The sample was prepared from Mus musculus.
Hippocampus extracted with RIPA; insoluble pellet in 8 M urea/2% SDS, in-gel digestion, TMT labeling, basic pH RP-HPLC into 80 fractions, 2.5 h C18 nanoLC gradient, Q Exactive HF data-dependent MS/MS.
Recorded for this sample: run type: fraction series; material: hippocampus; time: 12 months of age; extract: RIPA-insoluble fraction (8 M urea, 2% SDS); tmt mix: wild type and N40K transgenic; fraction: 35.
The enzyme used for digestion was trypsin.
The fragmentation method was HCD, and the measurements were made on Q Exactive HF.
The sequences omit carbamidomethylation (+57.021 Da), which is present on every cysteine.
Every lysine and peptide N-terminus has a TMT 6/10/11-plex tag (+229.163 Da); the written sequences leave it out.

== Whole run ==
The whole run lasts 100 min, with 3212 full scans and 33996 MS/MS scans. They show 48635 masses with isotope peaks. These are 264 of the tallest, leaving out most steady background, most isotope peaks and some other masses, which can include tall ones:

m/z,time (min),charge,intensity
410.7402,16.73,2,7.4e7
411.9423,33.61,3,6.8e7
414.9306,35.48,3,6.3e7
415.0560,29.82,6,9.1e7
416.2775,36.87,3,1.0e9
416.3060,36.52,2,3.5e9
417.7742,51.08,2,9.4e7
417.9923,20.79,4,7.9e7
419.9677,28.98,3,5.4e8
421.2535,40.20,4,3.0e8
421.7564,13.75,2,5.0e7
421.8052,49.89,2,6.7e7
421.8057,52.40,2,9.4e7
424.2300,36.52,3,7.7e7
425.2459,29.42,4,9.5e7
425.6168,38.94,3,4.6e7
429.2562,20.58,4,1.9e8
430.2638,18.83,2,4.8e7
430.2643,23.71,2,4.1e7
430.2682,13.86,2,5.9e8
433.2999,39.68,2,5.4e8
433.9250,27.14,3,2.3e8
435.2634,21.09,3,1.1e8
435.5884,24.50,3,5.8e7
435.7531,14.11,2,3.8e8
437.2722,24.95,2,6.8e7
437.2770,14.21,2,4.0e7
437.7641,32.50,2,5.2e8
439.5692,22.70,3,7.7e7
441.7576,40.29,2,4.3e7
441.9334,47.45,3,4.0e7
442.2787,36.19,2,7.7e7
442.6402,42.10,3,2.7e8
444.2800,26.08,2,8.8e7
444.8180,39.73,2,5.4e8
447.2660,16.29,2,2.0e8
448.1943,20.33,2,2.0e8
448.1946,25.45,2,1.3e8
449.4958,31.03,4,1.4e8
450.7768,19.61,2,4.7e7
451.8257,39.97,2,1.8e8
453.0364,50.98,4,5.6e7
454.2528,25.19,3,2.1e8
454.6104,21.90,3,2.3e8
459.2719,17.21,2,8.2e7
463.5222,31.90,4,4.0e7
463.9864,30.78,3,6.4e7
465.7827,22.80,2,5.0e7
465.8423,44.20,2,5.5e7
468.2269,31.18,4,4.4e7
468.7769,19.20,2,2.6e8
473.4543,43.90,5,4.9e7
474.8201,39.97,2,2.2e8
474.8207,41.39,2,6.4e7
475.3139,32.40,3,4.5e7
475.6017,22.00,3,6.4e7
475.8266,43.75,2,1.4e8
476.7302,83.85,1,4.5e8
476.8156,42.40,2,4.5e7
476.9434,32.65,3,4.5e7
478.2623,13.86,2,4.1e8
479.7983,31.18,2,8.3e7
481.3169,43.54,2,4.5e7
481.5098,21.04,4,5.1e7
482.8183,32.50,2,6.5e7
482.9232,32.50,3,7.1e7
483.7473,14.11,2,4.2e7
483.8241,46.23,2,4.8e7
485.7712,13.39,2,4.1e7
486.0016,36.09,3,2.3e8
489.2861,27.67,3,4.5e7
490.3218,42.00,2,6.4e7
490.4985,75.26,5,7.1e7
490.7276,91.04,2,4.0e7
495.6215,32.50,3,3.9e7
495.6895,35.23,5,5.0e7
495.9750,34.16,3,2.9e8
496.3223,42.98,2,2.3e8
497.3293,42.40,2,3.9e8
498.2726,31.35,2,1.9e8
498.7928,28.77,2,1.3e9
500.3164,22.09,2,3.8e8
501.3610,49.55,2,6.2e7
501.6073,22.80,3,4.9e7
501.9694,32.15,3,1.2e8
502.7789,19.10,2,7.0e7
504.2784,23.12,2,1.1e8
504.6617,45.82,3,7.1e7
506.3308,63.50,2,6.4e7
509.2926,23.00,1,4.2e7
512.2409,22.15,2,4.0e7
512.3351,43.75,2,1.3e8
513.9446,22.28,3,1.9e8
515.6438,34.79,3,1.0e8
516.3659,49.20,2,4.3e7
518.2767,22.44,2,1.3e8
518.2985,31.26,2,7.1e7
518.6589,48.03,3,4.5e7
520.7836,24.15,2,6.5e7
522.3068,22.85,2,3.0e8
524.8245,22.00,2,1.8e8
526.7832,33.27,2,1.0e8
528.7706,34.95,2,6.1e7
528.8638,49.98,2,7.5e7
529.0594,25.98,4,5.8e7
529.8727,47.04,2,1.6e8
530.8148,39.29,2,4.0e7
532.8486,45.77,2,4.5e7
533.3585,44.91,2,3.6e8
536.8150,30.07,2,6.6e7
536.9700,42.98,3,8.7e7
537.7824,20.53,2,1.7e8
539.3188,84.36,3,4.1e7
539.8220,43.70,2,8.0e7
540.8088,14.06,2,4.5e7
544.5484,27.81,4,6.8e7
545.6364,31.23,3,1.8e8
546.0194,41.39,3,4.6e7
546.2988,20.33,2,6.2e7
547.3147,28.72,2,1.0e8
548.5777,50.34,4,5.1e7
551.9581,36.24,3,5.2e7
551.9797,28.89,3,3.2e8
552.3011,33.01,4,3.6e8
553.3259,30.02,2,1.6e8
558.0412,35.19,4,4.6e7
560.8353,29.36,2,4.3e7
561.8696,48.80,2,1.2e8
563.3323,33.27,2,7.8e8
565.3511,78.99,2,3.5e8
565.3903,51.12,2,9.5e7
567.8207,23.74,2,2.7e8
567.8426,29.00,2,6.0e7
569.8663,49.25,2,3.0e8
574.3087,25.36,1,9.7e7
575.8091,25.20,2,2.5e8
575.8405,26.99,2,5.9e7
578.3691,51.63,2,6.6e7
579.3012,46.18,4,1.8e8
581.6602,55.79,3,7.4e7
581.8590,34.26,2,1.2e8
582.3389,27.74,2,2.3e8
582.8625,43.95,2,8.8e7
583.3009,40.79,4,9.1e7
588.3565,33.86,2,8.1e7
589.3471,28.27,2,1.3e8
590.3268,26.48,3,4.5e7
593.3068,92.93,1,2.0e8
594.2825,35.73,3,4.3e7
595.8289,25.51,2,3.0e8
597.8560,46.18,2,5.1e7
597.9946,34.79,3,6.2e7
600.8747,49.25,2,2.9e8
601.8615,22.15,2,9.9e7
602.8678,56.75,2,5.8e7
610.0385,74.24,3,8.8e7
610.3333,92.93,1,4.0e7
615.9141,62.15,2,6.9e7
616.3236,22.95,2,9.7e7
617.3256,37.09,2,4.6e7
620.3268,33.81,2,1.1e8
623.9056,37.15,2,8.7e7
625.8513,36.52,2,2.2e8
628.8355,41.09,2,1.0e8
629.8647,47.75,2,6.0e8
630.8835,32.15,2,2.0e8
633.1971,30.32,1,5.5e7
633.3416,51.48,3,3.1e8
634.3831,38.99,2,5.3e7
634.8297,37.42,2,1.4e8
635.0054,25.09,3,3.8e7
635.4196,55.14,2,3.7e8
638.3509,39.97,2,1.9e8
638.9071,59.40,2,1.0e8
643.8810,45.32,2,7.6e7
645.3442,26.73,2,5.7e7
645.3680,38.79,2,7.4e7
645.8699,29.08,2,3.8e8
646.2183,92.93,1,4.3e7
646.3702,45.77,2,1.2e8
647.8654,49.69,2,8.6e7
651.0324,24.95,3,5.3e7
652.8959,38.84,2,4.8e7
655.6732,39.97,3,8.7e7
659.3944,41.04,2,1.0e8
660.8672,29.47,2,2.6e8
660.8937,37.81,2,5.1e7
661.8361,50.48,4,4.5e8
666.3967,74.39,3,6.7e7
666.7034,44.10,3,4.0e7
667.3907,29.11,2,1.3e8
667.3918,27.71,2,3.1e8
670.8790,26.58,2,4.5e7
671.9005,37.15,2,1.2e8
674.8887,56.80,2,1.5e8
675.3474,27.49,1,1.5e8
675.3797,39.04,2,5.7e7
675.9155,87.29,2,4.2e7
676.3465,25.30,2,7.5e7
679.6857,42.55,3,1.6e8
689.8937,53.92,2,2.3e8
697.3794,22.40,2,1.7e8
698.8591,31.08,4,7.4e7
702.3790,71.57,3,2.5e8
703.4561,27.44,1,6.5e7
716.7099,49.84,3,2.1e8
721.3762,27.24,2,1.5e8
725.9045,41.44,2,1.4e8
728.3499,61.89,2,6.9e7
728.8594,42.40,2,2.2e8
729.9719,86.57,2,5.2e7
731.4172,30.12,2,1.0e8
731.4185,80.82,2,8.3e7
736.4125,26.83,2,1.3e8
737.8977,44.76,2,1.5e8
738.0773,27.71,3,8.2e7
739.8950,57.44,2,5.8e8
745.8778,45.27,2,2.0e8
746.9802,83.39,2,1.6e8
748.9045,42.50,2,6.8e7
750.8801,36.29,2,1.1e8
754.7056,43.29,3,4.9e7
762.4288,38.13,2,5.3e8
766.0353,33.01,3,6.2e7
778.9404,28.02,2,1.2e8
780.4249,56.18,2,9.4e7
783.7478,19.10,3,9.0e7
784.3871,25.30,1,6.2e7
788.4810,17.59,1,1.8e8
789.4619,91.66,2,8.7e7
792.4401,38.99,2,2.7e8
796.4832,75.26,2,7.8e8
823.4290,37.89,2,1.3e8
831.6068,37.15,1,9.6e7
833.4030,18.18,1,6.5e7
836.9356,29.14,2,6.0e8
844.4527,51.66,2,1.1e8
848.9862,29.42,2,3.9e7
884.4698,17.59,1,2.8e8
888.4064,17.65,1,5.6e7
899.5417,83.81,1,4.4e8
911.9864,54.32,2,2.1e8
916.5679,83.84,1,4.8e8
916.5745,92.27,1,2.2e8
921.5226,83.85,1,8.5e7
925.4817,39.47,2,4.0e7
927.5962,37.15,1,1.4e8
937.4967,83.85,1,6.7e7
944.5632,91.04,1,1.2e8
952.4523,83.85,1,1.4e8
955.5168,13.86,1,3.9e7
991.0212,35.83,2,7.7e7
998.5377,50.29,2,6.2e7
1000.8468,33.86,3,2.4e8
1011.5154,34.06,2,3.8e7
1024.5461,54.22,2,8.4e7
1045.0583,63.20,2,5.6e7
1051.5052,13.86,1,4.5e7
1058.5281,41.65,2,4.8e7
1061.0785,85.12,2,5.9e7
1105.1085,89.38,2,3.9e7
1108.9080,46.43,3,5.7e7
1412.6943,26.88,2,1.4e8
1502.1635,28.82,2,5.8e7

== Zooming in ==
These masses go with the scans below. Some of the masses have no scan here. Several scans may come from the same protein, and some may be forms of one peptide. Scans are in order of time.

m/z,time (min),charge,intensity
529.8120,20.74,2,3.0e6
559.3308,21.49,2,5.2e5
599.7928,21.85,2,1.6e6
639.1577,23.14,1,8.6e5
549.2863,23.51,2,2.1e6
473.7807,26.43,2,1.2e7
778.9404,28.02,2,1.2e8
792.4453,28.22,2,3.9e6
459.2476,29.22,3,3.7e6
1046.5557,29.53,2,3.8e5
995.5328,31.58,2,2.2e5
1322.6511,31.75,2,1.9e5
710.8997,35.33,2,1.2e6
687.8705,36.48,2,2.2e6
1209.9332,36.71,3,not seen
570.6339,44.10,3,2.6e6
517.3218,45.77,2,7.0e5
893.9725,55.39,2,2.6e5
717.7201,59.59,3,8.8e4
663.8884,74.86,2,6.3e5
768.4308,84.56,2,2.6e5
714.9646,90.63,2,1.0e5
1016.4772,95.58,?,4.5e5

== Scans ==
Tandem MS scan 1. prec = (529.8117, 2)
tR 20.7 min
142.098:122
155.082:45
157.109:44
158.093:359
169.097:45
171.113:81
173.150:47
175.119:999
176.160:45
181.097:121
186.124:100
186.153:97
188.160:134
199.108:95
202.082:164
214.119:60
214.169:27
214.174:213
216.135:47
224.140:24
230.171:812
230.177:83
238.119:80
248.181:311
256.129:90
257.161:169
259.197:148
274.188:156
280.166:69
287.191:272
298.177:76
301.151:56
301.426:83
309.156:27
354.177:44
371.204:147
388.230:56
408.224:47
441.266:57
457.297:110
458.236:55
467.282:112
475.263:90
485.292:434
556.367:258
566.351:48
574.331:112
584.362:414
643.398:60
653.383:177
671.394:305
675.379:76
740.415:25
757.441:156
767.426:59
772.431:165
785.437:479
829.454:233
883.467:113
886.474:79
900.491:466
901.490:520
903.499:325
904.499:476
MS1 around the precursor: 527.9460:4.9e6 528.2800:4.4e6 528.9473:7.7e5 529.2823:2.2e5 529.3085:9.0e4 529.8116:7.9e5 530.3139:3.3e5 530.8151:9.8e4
Peak annotations: y1 at 175.119; y2 at 274.188; y3 at 388.230; y4 at 475.263; y5 at 574.331; y6 at 675.379; y7 at 772.431; b1 at 287.191; b3 at 485.292; b4 at 584.362; b5 at 671.394; b6 at 785.437; y1-H2O at 157.109; y1-NH3 at 158.093; y2-NH3 at 257.161; y3-NH3 at 371.204; y4-NH3 at 458.236; b3-H2O at 467.282; b4-H2O at 566.351; b5-H2O at 653.383; b6-H2O at 767.426; a1 at 259.197; a3 at 457.297; a4 at 556.367; a5 at 643.398; a6 at 757.441; internal PT-CO at 171.113; internal PT-H2O at 181.097; internal NV-CO at 186.124; internal PT at 199.108; internal SN at 202.082; internal NV at 214.119; internal PTV-H2O at 280.166; internal PTV at 298.177; internal VSN at 301.151; whole tag at 230.171
Proposed sequence: GPTVSNVR (very strong)
Source protein: Ribosome production factor 2 homolog (Rpf2, Q9JJ80)

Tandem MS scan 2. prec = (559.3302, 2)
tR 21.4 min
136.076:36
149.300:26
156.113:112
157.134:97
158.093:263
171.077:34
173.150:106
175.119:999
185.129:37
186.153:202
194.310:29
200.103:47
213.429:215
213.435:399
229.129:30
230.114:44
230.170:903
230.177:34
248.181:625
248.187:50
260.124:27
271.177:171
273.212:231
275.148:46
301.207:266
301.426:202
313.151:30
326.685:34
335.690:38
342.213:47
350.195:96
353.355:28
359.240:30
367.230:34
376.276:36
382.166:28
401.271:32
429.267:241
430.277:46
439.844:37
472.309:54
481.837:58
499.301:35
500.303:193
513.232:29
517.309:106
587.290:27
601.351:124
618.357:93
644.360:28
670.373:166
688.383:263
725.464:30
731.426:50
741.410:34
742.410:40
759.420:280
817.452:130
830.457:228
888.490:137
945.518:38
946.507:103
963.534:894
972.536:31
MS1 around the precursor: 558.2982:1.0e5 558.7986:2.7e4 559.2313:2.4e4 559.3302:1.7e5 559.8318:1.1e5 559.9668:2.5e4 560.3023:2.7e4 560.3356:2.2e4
Peak annotations: y1 at 175.119; y3 at 359.240; y4 at 430.277; y5 at 517.309; y6 at 618.357; y8 at 817.452; b1 at 301.207; b2 at 429.267; b3 at 500.303; b4 at 601.351; b5 at 688.383; b6 at 759.420; b7 at 830.457; y1-NH3 at 158.093; y2-NH3 at 271.177; y3-NH3 at 342.213; y5-H2O at 499.301; b5-H2O at 670.373; b6-H2O at 741.410; a1 at 273.212; a2 at 401.271; a3 at 472.309; a6 at 731.426; internal AL-CO at 157.134; internal AL at 185.129; internal QA at 200.103; internal SAA at 230.114; internal ATS at 260.124; whole tag at 230.170
Proposed sequence: AQATSAALR (very strong)
Source protein: Sodium- and chloride-dependent glycine transporter 2 (Slc6a5, Q761V0)

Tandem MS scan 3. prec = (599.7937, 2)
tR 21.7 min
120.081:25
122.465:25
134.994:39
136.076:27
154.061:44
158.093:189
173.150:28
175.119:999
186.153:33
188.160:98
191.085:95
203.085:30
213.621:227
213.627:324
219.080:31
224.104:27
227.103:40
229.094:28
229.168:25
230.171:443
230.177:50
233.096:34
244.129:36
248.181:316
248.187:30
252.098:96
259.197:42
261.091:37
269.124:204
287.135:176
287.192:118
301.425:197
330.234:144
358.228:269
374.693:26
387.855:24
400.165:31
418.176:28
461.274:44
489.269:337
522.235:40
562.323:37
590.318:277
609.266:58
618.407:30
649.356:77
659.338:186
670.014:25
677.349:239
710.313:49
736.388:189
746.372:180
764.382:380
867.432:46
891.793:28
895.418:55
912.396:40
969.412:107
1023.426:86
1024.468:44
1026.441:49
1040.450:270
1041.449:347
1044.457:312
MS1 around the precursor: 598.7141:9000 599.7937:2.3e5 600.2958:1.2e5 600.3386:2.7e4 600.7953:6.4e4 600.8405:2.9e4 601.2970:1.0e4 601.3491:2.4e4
Peak annotations: y1 at 175.119; y4 at 522.235; y5 at 609.266; y6 at 710.313; y8 at 912.396; b1 at 287.192; b2 at 358.228; b3 at 489.269; b4 at 590.318; b5 at 677.349; b6 at 764.382; b7 at 895.418; b8 at 1024.468; y1-NH3 at 158.093; y2-NH3 at 287.135; y3-NH3 at 418.176; b5-H2O at 659.338; b6-H2O at 746.372; a1 at 259.197; a2 at 330.234; a3 at 461.274; a4 at 562.323; a5 at 649.356; a6 at 736.388; a7 at 867.432; internal SM-CO at 191.085; internal AM at 203.085; internal SM at 219.080; internal MT at 233.096; internal ME at 261.091; whole tag at 230.171
Proposed sequence: GAMTSSMER (very strong)
Source protein: Myelin expression factor 2 (Myef2, Q8C854)

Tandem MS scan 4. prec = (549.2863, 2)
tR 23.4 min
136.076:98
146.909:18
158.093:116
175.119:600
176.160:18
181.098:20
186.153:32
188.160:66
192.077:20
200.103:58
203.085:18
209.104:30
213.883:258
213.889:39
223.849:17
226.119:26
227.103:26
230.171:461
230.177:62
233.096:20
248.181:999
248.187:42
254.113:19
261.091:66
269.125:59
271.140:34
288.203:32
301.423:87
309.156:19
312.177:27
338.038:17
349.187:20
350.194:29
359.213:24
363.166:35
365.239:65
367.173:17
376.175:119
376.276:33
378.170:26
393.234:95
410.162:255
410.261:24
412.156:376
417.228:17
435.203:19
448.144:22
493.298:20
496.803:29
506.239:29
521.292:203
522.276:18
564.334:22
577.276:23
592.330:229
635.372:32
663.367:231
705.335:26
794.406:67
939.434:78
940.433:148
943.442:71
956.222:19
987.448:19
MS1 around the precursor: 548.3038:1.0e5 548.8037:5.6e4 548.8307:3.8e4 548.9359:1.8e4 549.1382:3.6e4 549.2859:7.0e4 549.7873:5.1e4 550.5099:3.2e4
Peak annotations: y1 at 175.119; y3 at 435.203; y4 at 506.239; y5 at 577.276; y6 at 705.335; b1 at 393.234; b2 at 521.292; b3 at 592.330; b4 at 663.367; b5 at 794.406; y1-NH3 at 158.093; a1 at 365.239; a2 at 493.298; a3 at 564.334; a4 at 635.372; internal QAA at 271.140; imm. Y at 136.076; whole tag at 230.171
Proposed sequence: YQAAMER (very strong)
Source protein: Prostaglandin reductase-3 (Ptgr3, Q8BGC4)

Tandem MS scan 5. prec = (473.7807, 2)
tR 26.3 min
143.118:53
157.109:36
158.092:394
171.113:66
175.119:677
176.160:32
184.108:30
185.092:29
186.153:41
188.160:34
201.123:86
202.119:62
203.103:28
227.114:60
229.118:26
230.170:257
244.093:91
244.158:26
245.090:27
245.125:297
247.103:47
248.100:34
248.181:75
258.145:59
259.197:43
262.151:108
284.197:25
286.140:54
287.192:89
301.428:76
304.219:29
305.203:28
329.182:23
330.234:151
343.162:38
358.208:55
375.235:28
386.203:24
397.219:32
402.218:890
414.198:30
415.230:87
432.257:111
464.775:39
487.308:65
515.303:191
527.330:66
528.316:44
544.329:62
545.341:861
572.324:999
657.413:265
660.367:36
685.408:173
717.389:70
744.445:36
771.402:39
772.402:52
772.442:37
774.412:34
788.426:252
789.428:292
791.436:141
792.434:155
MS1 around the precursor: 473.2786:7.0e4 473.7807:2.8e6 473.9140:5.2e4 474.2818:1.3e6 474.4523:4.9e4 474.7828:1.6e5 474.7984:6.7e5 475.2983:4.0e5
Peak annotations: y1 at 175.119; y2 at 262.151; y3 at 375.235; y4 at 432.257; y5 at 545.341; y6 at 660.367; b1 at 287.192; b2 at 402.218; b3 at 515.303; b4 at 572.324; b5 at 685.408; b6 at 772.442; y1-H2O at 157.109; y1-NH3 at 158.092; y2-NH3 at 245.125; y3-NH3 at 358.208; y4-NH3 at 415.230; y5-H2O at 527.330; y5-NH3 at 528.316; a1 at 259.197; a3 at 487.308; a4 at 544.329; a5 at 657.413; a6 at 744.445; p-H2O 2+ at 464.775; internal IG-CO at 143.118; internal IG at 171.113; internal LS at 201.123; internal DI at 229.118; internal GLS at 258.145; internal IGL at 284.197; internal DIG at 286.140; whole tag at 230.170
Proposed sequence: GDIGLSR (moderate); else GDLGLSR (very weak)
Source protein: Myelin expression factor 2 (Myef2, Q8C854) (or a close relative)

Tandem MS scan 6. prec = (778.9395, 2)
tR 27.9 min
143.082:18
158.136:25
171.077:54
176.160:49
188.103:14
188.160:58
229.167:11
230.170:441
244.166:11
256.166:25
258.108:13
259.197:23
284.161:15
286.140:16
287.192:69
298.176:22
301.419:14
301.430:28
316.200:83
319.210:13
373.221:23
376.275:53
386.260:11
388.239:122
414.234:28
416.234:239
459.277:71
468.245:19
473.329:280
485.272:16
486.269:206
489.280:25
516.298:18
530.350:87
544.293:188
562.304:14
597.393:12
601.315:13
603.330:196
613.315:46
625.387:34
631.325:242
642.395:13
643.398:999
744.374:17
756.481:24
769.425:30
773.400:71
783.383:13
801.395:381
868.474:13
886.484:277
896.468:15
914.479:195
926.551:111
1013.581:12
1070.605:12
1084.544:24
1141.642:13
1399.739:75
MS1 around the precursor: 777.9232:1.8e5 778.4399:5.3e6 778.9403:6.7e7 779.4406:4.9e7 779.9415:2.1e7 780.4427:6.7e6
Peak annotations: y1 at 376.275; y2 at 473.329; y3 at 530.350; y4 at 643.398; y5 at 756.481; y7 at 926.551; y8 at 1013.581; y9 at 1070.605; y10 at 1141.642; b1 at 287.192; b2 at 416.234; b4 at 544.293; b5 at 631.325; b6 at 744.374; b7 at 801.395; b8 at 914.479; b10 at 1084.544; y4-H2O at 625.387; b5-H2O at 613.315; b7-H2O at 783.383; b8-H2O at 896.468; a1 at 259.197; a2 at 388.239; a3 at 459.277; a4 at 516.298; a5 at 603.330; a7 at 773.400; a8 at 886.484; internal P[+15.9949]G-CO at 143.082; internal P[+15.9949]G at 171.077; internal EAG at 258.108; internal P[+15.9949]GI at 284.161; whole tag at 230.170
Proposed sequence: GEAGSP[+15.9949]GIP[+15.9949]GPK (strong)
Source protein: Collagen alpha-1(III) chain (Col3a1, P08121)

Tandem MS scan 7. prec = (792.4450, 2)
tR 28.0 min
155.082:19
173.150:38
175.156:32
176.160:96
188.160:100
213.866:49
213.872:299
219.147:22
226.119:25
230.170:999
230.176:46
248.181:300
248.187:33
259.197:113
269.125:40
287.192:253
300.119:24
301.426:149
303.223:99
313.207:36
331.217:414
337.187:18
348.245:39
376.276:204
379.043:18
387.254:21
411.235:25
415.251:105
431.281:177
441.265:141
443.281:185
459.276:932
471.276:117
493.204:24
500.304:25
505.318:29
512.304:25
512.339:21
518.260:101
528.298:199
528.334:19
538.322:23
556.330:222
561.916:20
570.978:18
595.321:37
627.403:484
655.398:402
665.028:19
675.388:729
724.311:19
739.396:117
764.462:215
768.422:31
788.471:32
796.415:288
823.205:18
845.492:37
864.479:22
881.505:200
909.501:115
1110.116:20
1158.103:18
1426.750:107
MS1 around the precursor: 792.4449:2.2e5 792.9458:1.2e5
Peak annotations: y1 at 376.276; y2 at 505.318; y4 at 675.388; y5 at 788.471; y6 at 845.492; b1 at 287.192; b3 at 471.276; b4 at 528.298; b6 at 739.396; b7 at 796.415; b8 at 909.501; a1 at 259.197; a3 at 443.281; a4 at 500.304; a7 at 768.422; a8 at 881.505; internal AGP at 226.119; internal GPN at 269.125; internal P[+15.9949]GE at 300.119; whole tag at 230.170
Proposed sequence: GP[+15.9949]AGPNGIP[+15.9949]GEK (moderate)
Source protein: Collagen alpha-1(III) chain (Col3a1, P08121), if the peptide is right

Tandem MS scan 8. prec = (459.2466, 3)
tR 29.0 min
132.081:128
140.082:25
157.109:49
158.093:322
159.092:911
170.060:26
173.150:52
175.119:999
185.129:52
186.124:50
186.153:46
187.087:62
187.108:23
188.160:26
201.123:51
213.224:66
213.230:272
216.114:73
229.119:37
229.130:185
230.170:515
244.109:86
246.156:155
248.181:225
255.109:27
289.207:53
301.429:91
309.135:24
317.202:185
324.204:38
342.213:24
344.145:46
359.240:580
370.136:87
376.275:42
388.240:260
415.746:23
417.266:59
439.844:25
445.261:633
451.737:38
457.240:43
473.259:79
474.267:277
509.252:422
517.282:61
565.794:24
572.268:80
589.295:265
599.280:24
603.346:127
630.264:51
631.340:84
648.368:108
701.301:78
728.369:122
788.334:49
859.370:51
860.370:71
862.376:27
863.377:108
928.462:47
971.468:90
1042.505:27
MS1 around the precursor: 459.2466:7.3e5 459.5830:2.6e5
Peak annotations: y1 at 175.119; y2 at 246.156; y3 at 359.240; y4 at 474.267; y5 at 589.295; b1 at 317.202; b2 at 388.240; b3 at 445.261; b4 at 631.340; b6 2+ at 451.737; b7 2+ at 509.252; b8 2+ at 565.794; y1-H2O at 157.109; y1-NH3 at 158.093; y2-NH3 at 229.130; y3-NH3 at 342.213; y4-NH3 at 457.240; y5-NH3 at 572.268; y6-NH3 at 728.369; y8-NH3 at 971.468; y9-NH3 at 1042.505; a1 at 289.207; a3 at 417.266; a4 at 603.346; internal LA at 185.129; internal DL-CO at 201.123; internal GW-CO at 216.114; internal DL at 229.119; internal GW at 244.109; internal DDL at 344.145; imm. W at 159.092; whole tag at 230.170
Proposed sequence: SAGWRDDLAR (very strong)
Source protein: Glutamate receptor ionotropic, NMDA 2D (Grin2d, Q03391)

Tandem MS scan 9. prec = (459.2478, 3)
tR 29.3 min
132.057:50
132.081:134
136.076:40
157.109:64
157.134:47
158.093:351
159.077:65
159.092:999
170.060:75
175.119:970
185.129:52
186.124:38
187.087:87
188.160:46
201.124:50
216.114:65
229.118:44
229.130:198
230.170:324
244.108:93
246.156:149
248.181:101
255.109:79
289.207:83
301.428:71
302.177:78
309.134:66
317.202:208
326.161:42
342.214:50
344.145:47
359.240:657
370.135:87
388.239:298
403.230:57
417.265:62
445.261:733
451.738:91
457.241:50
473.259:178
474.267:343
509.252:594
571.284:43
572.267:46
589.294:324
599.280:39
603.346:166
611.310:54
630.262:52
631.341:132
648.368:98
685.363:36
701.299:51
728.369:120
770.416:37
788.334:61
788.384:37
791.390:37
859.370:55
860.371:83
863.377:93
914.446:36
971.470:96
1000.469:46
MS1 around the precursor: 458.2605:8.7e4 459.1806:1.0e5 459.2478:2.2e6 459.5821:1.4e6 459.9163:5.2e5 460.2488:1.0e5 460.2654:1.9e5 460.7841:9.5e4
The same precursor as scan 8 and at about the same time. Recurring here: that scan's b4, b6 2+, b7 2+, y1, y2, y3, y4 and y5.
Peak annotations: y1 at 175.119; y2 at 246.156; y3 at 359.240; y4 at 474.267; y5 at 589.294; b1 at 317.202; b2 at 388.239; b3 at 445.261; b4 at 631.341; b6 2+ at 451.738; b7 2+ at 509.252; y1-H2O at 157.109; y1-NH3 at 158.093; y2-NH3 at 229.130; y3-NH3 at 342.214; y4-NH3 at 457.241; y5-H2O at 571.284; y5-NH3 at 572.267; y6-NH3 at 728.369; y7-NH3 at 914.446; y8-NH3 at 971.470; b5-NH3 at 770.416; b7-NH3 at 1000.469; a1 at 289.207; a3 at 417.265; a4 at 603.346; internal LA-CO at 157.134; internal LA at 185.129; internal DL-CO at 201.124; internal GW-CO at 216.114; internal DL at 229.118; internal GW at 244.108; internal DDL at 344.145; imm. W at 159.092; whole tag at 230.170
Proposed sequence: SAGWRDDLAR (very strong)
Source protein: Glutamate receptor ionotropic, NMDA 2D (Grin2d, Q03391)

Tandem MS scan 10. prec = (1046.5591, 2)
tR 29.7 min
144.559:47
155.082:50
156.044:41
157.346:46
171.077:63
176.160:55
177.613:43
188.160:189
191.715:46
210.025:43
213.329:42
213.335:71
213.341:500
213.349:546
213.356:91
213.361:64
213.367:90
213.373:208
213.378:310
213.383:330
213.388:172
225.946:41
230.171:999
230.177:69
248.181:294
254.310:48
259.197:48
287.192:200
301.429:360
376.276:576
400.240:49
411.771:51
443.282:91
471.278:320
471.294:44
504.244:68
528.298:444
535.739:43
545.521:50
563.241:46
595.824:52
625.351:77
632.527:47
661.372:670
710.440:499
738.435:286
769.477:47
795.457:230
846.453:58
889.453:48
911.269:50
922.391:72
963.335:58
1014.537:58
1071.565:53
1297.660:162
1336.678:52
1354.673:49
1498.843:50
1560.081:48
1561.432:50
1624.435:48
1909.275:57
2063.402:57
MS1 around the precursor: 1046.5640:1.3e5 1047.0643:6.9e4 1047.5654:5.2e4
Peak annotations: y1 at 376.276; y4 at 661.372; y6 at 846.453; y8 at 1014.537; y9 at 1071.565; y11 at 1297.660; y12 at 1354.673; b1 at 287.192; b2 at 400.240; b3 at 471.278; b4 at 528.298; b5 at 625.351; b6 at 738.435; b7 at 795.457; y12-H2O at 1336.678; a1 at 259.197; a3 at 443.282; a6 at 710.440; whole tag at 230.171
Proposed sequence: GP[+15.9949]AGPIGP[+15.9949]P[+15.9949]GPAGQP[+15.9949]GDK (moderate)
Source protein: Collagen alpha-1(III) chain (Col3a1, P08121), if the peptide is right

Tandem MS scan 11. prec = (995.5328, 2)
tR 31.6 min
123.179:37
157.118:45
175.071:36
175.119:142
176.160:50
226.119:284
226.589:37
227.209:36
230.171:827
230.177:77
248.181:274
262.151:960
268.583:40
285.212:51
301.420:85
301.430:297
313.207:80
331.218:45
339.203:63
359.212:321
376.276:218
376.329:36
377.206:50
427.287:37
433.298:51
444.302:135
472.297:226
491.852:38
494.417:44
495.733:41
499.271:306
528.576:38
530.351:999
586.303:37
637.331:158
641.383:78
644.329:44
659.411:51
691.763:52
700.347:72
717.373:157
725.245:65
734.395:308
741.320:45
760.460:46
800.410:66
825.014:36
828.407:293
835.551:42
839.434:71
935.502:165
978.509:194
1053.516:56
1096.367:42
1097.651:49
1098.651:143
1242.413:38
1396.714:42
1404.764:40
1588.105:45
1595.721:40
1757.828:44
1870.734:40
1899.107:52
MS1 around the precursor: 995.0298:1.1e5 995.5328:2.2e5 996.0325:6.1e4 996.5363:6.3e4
Peak annotations: none
Proposed sequence: no reliable match

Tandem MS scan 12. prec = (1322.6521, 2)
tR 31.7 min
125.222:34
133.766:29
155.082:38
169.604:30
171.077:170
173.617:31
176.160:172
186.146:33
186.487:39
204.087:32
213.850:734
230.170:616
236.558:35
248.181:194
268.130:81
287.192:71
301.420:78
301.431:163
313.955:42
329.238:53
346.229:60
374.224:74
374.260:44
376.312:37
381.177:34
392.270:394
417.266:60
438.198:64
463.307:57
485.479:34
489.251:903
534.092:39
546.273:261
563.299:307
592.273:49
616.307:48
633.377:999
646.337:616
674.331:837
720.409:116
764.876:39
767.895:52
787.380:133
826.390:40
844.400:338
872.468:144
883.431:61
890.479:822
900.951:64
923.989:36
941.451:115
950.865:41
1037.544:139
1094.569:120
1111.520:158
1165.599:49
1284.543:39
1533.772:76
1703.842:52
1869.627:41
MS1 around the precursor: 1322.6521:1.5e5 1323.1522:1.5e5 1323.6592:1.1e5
Peak annotations: none
Proposed sequence: not identified

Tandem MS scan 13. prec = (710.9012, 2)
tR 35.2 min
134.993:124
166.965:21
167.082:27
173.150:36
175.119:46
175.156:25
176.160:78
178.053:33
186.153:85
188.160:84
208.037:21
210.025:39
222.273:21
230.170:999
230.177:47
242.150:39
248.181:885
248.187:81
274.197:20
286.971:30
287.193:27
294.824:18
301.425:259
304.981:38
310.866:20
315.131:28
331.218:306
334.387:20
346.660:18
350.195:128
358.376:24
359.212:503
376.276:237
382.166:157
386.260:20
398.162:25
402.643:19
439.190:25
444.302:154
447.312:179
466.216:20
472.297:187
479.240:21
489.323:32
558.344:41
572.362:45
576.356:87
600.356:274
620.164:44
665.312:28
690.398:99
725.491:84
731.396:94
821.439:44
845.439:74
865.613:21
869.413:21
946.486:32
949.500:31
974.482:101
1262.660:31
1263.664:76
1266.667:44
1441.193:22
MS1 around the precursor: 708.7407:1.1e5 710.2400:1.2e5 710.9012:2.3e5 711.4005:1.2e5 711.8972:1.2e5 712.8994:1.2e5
Peak annotations: y1 at 376.276; y2 at 447.312; y3 at 576.356; y4 at 690.398; y5 at 821.439; y6 at 949.500; b1 at 359.212; b2 at 472.297; b3 at 600.356; b4 at 731.396; b5 at 845.439; b6 at 974.482; y3-H2O at 558.344; a1 at 331.218; a2 at 444.302; a3 at 572.362; a6 at 946.486; internal NEA at 315.131; whole tag at 230.170
Proposed sequence: EIQMNEAK (very strong)
Source protein: Autophagy-related protein 16-1 (Atg16l1, Q8C0J2)

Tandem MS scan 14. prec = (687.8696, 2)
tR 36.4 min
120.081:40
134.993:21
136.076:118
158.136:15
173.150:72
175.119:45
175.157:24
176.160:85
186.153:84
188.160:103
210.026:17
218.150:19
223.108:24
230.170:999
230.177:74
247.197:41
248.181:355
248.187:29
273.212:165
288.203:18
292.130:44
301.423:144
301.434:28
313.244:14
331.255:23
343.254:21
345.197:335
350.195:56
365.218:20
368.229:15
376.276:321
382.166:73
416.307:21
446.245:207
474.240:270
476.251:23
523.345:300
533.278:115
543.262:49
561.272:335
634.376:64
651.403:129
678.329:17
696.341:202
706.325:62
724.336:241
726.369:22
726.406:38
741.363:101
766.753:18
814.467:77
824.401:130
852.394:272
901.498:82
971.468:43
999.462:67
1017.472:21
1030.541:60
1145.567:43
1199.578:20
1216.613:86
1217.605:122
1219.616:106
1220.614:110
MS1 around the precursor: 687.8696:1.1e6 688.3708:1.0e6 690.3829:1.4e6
Peak annotations: y1 at 376.276; y2 at 523.345; y3 at 651.403; y4 at 814.467; y5 at 901.498; y6 at 1030.541; b1 at 345.197; b2 at 474.240; b3 at 561.272; b4 at 724.336; b5 at 852.394; b6 at 999.462; y3-NH3 at 634.376; b3-H2O at 543.262; b4-H2O at 706.325; a2 at 446.245; a3 at 533.278; a4 at 696.341; a5 at 824.401; a6 at 971.468; internal YQ at 292.130; imm. F at 120.081; imm. Y at 136.076; whole tag at 230.170
Proposed sequence: DESYQFK (very strong)
Source protein: Protein rogdi homolog (Rogdi, Q3TDK6)

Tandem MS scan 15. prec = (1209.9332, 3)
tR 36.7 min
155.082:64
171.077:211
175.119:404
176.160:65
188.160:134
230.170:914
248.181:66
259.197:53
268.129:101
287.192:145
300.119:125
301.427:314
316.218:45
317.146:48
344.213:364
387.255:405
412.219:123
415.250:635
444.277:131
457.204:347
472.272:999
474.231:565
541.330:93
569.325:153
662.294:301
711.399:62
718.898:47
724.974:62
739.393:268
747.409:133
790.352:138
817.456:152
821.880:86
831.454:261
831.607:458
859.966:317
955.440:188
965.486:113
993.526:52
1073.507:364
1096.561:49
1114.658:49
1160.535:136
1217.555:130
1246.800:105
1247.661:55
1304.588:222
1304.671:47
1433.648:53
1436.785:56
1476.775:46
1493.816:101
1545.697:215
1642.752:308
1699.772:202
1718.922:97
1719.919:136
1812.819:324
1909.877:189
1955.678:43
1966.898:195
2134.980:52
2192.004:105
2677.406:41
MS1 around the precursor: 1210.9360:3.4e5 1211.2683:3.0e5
Peak annotations: y1 at 175.119; y4 at 474.231; y6 at 662.294; y7 at 790.352; y10 at 1073.507; y11 at 1160.535; y12 at 1217.555; y13 at 1304.588; y16 at 1545.697; y17 at 1642.752; y17 2+ at 821.880; y18 at 1699.772; y19 at 1812.819; y20 at 1909.877; y20 2+ at 955.440; y21 at 1966.898; y23 at 2134.980; y24 at 2192.004; b1 at 287.192; b2 at 344.213; b3 at 415.250; b4 at 472.272; b5 at 569.325; b7 at 739.393; b9 at 965.486; b12 at 1436.785; b12 2+ at 718.898; b13 at 1493.816; b13 2+ at 747.409; b15 2+ at 831.454; b16 at 1718.922; b16 2+ at 859.966; b19 2+ at 993.526; y4-NH3 at 457.204; b13-NH3 at 1476.775; a1 at 259.197; a2 at 316.218; a3 at 387.255; a4 at 444.277; a5 at 541.330; a7 at 711.399; internal GP at 155.082; internal P[+15.9949]G at 171.077; internal GPP[+15.9949] at 268.129; internal P[+15.9949]GE at 300.119; internal P[+15.9949]GLQ at 412.219; whole tag at 230.170; b16 13C at 1719.919
Proposed sequence: GGAGPP[+15.9949]GPEGGKGPAGPP[+15.9949]GPP[+15.9949]GASGSP[+15.9949]GLQGMP[+15.9949]GER (moderate)
Source protein: Collagen alpha-1(III) chain (Col3a1, P08121), if the peptide is right

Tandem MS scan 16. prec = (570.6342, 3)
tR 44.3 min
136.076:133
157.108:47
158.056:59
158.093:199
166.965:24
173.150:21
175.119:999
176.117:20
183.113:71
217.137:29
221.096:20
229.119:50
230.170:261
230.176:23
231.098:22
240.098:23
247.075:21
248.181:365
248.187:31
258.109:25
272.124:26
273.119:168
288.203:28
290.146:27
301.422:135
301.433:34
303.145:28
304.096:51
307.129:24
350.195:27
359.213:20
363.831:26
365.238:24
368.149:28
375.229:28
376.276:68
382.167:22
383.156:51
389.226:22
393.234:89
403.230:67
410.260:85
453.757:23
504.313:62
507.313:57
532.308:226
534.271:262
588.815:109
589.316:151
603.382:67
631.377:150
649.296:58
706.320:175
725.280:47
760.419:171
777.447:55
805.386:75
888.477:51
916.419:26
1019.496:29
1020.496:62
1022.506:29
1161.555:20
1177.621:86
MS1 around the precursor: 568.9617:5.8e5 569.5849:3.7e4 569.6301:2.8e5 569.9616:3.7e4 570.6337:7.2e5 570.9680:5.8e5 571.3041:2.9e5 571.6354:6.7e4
Peak annotations: y1 at 175.119; y2 at 290.146; y3 at 403.230; y4 at 534.271; y5 at 649.296; y6 at 706.320; y7 at 805.386; y10 at 1161.555; b1 at 393.234; b4 at 777.447; b4 2+ at 389.226; b8 2+ at 588.815; y1-H2O at 157.108; y1-NH3 at 158.093; y2-NH3 at 273.119; y8-NH3 at 916.419; b2-NH3 at 532.308; b3-NH3 at 631.377; b4-NH3 at 760.419; b5-NH3 at 888.477; a1 at 365.238; internal VE at 229.119; internal EQ-H2O at 240.098; internal DM at 247.075; internal EQ at 258.109; internal VGD at 272.124; internal GDM at 304.096; imm. Y at 136.076; whole tag at 230.170; b8 2+ 13C at 589.316
Proposed sequence: YRVEQVGDMIDR (very strong)
Source protein: Exocyst complex component 7 (Exoc7, O35250)

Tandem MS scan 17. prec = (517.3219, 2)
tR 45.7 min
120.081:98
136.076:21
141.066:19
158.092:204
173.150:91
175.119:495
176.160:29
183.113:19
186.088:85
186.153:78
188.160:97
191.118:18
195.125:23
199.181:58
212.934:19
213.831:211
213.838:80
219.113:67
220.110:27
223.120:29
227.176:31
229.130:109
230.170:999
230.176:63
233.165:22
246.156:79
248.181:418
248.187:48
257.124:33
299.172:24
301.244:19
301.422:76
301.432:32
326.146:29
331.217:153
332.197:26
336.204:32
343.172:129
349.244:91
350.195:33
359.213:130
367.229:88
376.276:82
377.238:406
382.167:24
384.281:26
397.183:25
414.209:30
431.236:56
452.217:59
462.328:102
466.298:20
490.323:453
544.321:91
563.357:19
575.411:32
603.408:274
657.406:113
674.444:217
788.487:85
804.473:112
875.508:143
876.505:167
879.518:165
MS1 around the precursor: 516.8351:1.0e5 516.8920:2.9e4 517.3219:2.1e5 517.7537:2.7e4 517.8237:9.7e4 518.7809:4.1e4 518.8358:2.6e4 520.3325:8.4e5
Peak annotations: y1 at 175.119; y2 at 246.156; y4 at 431.236; y5 at 544.321; y6 at 657.406; b1 at 377.238; b2 at 490.323; b3 at 603.408; b4 at 674.444; b5 at 788.487; y1-NH3 at 158.092; y2-NH3 at 229.130; y3-NH3 at 343.172; y4-NH3 at 414.209; a1 at 349.244; a2 at 462.328; a3 at 575.411; internal AN at 186.088; internal II-CO at 199.181; internal II at 227.176; internal ANA at 257.124; internal IAN at 299.172; imm. F at 120.081; whole tag at 230.170
Proposed sequence: FIIANAR (moderate); else FLLANAR (very weak)
Source protein: Voltage-gated inwardly rectifying potassium channel KCNH2 (Kcnh2, O35219) (or a close relative)

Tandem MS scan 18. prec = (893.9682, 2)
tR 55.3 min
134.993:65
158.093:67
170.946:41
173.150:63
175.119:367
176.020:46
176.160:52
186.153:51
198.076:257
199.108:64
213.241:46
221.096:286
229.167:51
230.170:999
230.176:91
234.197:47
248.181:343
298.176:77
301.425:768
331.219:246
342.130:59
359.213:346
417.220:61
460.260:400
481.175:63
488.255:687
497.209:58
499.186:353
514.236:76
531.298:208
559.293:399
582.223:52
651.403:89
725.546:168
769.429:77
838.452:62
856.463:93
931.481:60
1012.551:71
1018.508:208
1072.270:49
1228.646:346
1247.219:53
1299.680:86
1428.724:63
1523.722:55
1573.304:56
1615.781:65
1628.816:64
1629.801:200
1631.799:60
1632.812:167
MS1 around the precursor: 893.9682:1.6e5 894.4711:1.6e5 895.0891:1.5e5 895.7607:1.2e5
Peak annotations: y1 at 175.119; y4 at 417.220; y9 at 931.481; y10 at 1018.508; y12 at 1228.646; y13 at 1299.680; y14 at 1428.724; b1 at 359.213; b2 at 488.255; b3 at 559.293; b5 at 769.429; b6 at 856.463; b8 at 1012.551; y1-NH3 at 158.093; y5-NH3 at 514.236; b6-H2O at 838.452; a1 at 331.219; a2 at 460.260; a3 at 531.298; internal PIS at 298.176; whole tag at 230.170
Proposed sequence: EEAPISVGMLNGGQR (very strong)
Source protein: Triacylglycerol hydrolase DDHD2 (Ddhd2, Q80Y98)

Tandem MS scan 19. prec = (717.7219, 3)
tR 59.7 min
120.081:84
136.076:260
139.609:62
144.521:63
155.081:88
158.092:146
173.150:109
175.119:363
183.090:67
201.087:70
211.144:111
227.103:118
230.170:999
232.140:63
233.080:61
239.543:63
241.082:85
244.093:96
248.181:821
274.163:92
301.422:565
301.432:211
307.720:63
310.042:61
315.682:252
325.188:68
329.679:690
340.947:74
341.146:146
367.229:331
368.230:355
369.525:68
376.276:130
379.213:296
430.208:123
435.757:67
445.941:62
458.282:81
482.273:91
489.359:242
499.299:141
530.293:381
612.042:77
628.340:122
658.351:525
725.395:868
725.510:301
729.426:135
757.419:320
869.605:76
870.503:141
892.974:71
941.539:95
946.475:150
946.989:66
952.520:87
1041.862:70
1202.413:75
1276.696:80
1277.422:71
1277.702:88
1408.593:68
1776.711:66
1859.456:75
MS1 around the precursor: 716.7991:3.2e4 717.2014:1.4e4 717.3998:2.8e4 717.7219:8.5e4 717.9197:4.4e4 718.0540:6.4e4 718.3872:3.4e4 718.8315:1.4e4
Peak annotations: y1 at 175.119; y4 at 499.299; y5 at 628.340; y6 at 725.395; y8 at 952.520; b1 at 367.229; b2 at 530.293; b3 at 658.351; b3 2+ at 329.679; b4 at 757.419; b4 2+ at 379.213; b5 at 870.503; b5 2+ at 435.757; b6 at 941.539; y1-NH3 at 158.092; y3-NH3 at 368.230; y4-NH3 at 482.273; a4 at 729.426; internal AE at 201.087; internal IP at 211.144; internal PE at 227.103; internal EN at 244.093; internal NIP at 325.188; internal PEN at 341.146; imm. Y at 136.076; whole tag at 230.170
Proposed sequence: HYQVLAEENIPENPLR (very strong)
Source protein: Signal transducer and activator of transcription 2 (Stat2, Q9WVL2)

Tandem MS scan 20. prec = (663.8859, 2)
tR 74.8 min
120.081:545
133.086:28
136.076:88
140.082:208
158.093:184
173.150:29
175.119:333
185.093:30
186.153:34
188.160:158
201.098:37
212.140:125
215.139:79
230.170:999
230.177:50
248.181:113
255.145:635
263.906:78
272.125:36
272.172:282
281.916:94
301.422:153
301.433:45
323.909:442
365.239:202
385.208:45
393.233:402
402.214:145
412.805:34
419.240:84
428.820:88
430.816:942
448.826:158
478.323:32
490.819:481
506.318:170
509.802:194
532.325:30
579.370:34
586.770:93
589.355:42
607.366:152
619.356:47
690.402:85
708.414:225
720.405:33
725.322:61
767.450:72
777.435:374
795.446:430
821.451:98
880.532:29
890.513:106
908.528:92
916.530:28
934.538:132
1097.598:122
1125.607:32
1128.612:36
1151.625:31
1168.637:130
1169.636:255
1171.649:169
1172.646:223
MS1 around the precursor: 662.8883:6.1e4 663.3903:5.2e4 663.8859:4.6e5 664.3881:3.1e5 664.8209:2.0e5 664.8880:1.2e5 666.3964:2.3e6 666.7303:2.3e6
Peak annotations: y1 at 175.119; y2 at 272.172; y3 at 419.240; y4 at 532.325; y5 at 619.356; y6 at 720.405; y7 at 821.451; y8 at 934.538; b1 at 393.233; b2 at 506.318; b3 at 607.366; b4 at 708.414; b5 at 795.446; b6 at 908.528; y1-NH3 at 158.093; y2-NH3 at 255.145; y3-NH3 at 402.214; y8-H2O at 916.530; b3-H2O at 589.355; b4-H2O at 690.402; b5-H2O at 777.435; b6-H2O at 890.513; a1 at 365.239; a2 at 478.323; a3 at 579.370; a5 at 767.450; a6 at 880.532; internal LT at 215.139; imm. F at 120.081; imm. Y at 136.076; whole tag at 230.170
Proposed sequence: YLTTSLFPR (very strong)
Source protein: Vacuolar fusion protein CCZ1 homolog (Ccz1, Q8C1Y8)

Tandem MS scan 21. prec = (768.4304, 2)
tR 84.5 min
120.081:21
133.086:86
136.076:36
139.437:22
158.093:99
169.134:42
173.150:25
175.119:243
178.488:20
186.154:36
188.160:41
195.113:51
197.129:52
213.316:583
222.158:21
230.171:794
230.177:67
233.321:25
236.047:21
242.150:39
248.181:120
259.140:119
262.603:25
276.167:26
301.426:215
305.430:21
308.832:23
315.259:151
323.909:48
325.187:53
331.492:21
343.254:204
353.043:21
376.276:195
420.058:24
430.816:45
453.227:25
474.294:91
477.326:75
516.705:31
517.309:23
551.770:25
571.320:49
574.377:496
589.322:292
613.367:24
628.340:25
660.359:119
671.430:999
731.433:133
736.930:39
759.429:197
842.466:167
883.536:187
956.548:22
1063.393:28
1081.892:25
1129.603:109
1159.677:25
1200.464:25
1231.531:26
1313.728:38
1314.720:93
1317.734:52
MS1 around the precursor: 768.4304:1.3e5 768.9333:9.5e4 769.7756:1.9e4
Peak annotations: y1 at 175.119; y2 at 276.167; y4 at 517.309; b1 at 343.254; b2 at 474.294; b3 at 589.322; b4 at 660.359; b5 at 759.429; y1-NH3 at 158.093; y2-NH3 at 259.140; y5-NH3 at 613.367; y8-CH4SO at 883.536; b6-CH4SO at 842.466; b8-H2O at 1129.603; a1 at 315.259; a5 at 731.433; whole tag at 230.171
Proposed sequence: LMDAVM[+15.9949]LQLTR (very strong)
Source protein: Protein rogdi homolog (Rogdi, Q3TDK6)

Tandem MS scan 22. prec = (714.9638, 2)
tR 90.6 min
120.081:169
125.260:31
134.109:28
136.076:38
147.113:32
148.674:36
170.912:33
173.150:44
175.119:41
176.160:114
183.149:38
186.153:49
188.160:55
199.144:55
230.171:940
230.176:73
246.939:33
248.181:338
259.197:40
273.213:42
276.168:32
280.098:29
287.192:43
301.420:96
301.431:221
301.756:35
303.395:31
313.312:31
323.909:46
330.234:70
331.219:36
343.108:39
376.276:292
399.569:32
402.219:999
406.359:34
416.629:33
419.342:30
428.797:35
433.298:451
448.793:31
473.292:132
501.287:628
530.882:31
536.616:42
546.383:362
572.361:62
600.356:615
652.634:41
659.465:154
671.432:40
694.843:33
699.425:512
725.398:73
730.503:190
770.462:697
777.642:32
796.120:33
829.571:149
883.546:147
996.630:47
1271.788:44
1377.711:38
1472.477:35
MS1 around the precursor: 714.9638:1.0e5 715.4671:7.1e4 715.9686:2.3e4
Peak annotations: y1 at 376.276; y2 at 433.298; y3 at 546.383; y4 at 659.465; y5 at 730.503; y6 at 829.571; b1 at 287.192; b2 at 402.219; b3 at 501.287; b4 at 600.356; b5 at 699.425; b6 at 770.462; b7 at 883.546; b8 at 996.630; a1 at 259.197; a3 at 473.292; a4 at 572.361; a5 at 671.432; internal VV at 199.144; whole tag at 230.171
Proposed sequence: GDVVVAILGK (very strong)
Source protein: Voltage-gated inwardly rectifying potassium channel KCNH2 (Kcnh2, O35219)

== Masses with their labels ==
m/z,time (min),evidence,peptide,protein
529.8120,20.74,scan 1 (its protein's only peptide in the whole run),GPTVSNVR,Rpf2 (rests on one peptide)
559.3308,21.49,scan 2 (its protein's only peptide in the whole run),AQATSAALR,Slc6a5 (rests on one peptide)
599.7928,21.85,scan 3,GAMTSSMER,Myef2
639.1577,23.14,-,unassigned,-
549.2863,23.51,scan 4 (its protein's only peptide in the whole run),YQAAMER,Ptgr3 (rests on one peptide)
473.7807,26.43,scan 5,GDIGLSR (I or L uncertain),Myef2 (or a close relative)
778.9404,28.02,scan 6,GEAGSP[+15.9949]GIP[+15.9949]GPK,Col3a1
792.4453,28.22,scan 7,GP[+15.9949]AGPNGIP[+15.9949]GEK (uncertain),"Col3a1, if the peptide is right"
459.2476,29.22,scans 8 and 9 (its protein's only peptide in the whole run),SAGWRDDLAR,Grin2d (rests on one peptide)
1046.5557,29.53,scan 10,GP[+15.9949]AGPIGP[+15.9949]P[+15.9949]GPAGQP[+15.9949]GDK (uncertain),"Col3a1, if the peptide is right"
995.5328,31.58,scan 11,unassigned,-
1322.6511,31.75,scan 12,unassigned,-
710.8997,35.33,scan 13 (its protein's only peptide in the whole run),EIQMNEAK,Atg16l1 (rests on one peptide)
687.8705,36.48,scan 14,DESYQFK,Rogdi
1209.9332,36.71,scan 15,GGAGPP[+15.9949]GPEGGKGPAGPP[+15.9949]GPP[+15.9949]GASGSP[+15.9949]GLQGMP[+15.9949]GER (uncertain),"Col3a1, if the peptide is right"
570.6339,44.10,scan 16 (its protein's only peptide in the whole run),YRVEQVGDMIDR,Exoc7 (rests on one peptide)
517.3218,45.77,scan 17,FIIANAR (I or L uncertain),Kcnh2 (or a close relative)
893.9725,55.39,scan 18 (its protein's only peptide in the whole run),EEAPISVGMLNGGQR,Ddhd2 (rests on one peptide)
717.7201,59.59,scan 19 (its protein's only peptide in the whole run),HYQVLAEENIPENPLR,Stat2 (rests on one peptide)
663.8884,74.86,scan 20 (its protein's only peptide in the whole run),YLTTSLFPR,Ccz1 (rests on one peptide)
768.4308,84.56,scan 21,LMDAVM[+15.9949]LQLTR,Rogdi
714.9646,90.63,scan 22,GDVVVAILGK,Kcnh2
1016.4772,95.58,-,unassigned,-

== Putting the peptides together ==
- Scans 3 and 5: 2 peptides of Myelin expression factor 2 (Myef2, Q8C854). These scans cover residues 398-406 and 411-417 of its 591 residues. 1 of the peptides could also come from a close relative.
- Scans 14 and 21: 2 peptides of Protein rogdi homolog (Rogdi, Q3TDK6). These scans cover residues 131-137 and 145-155 of its 287 residues.
- Scans 17 and 22: 2 peptides of Voltage-gated inwardly rectifying potassium channel KCNH2 (Kcnh2, O35219). These scans cover residues 29-35 and 794-803 of its 1162 residues. 1 of the peptides could also come from a close relative.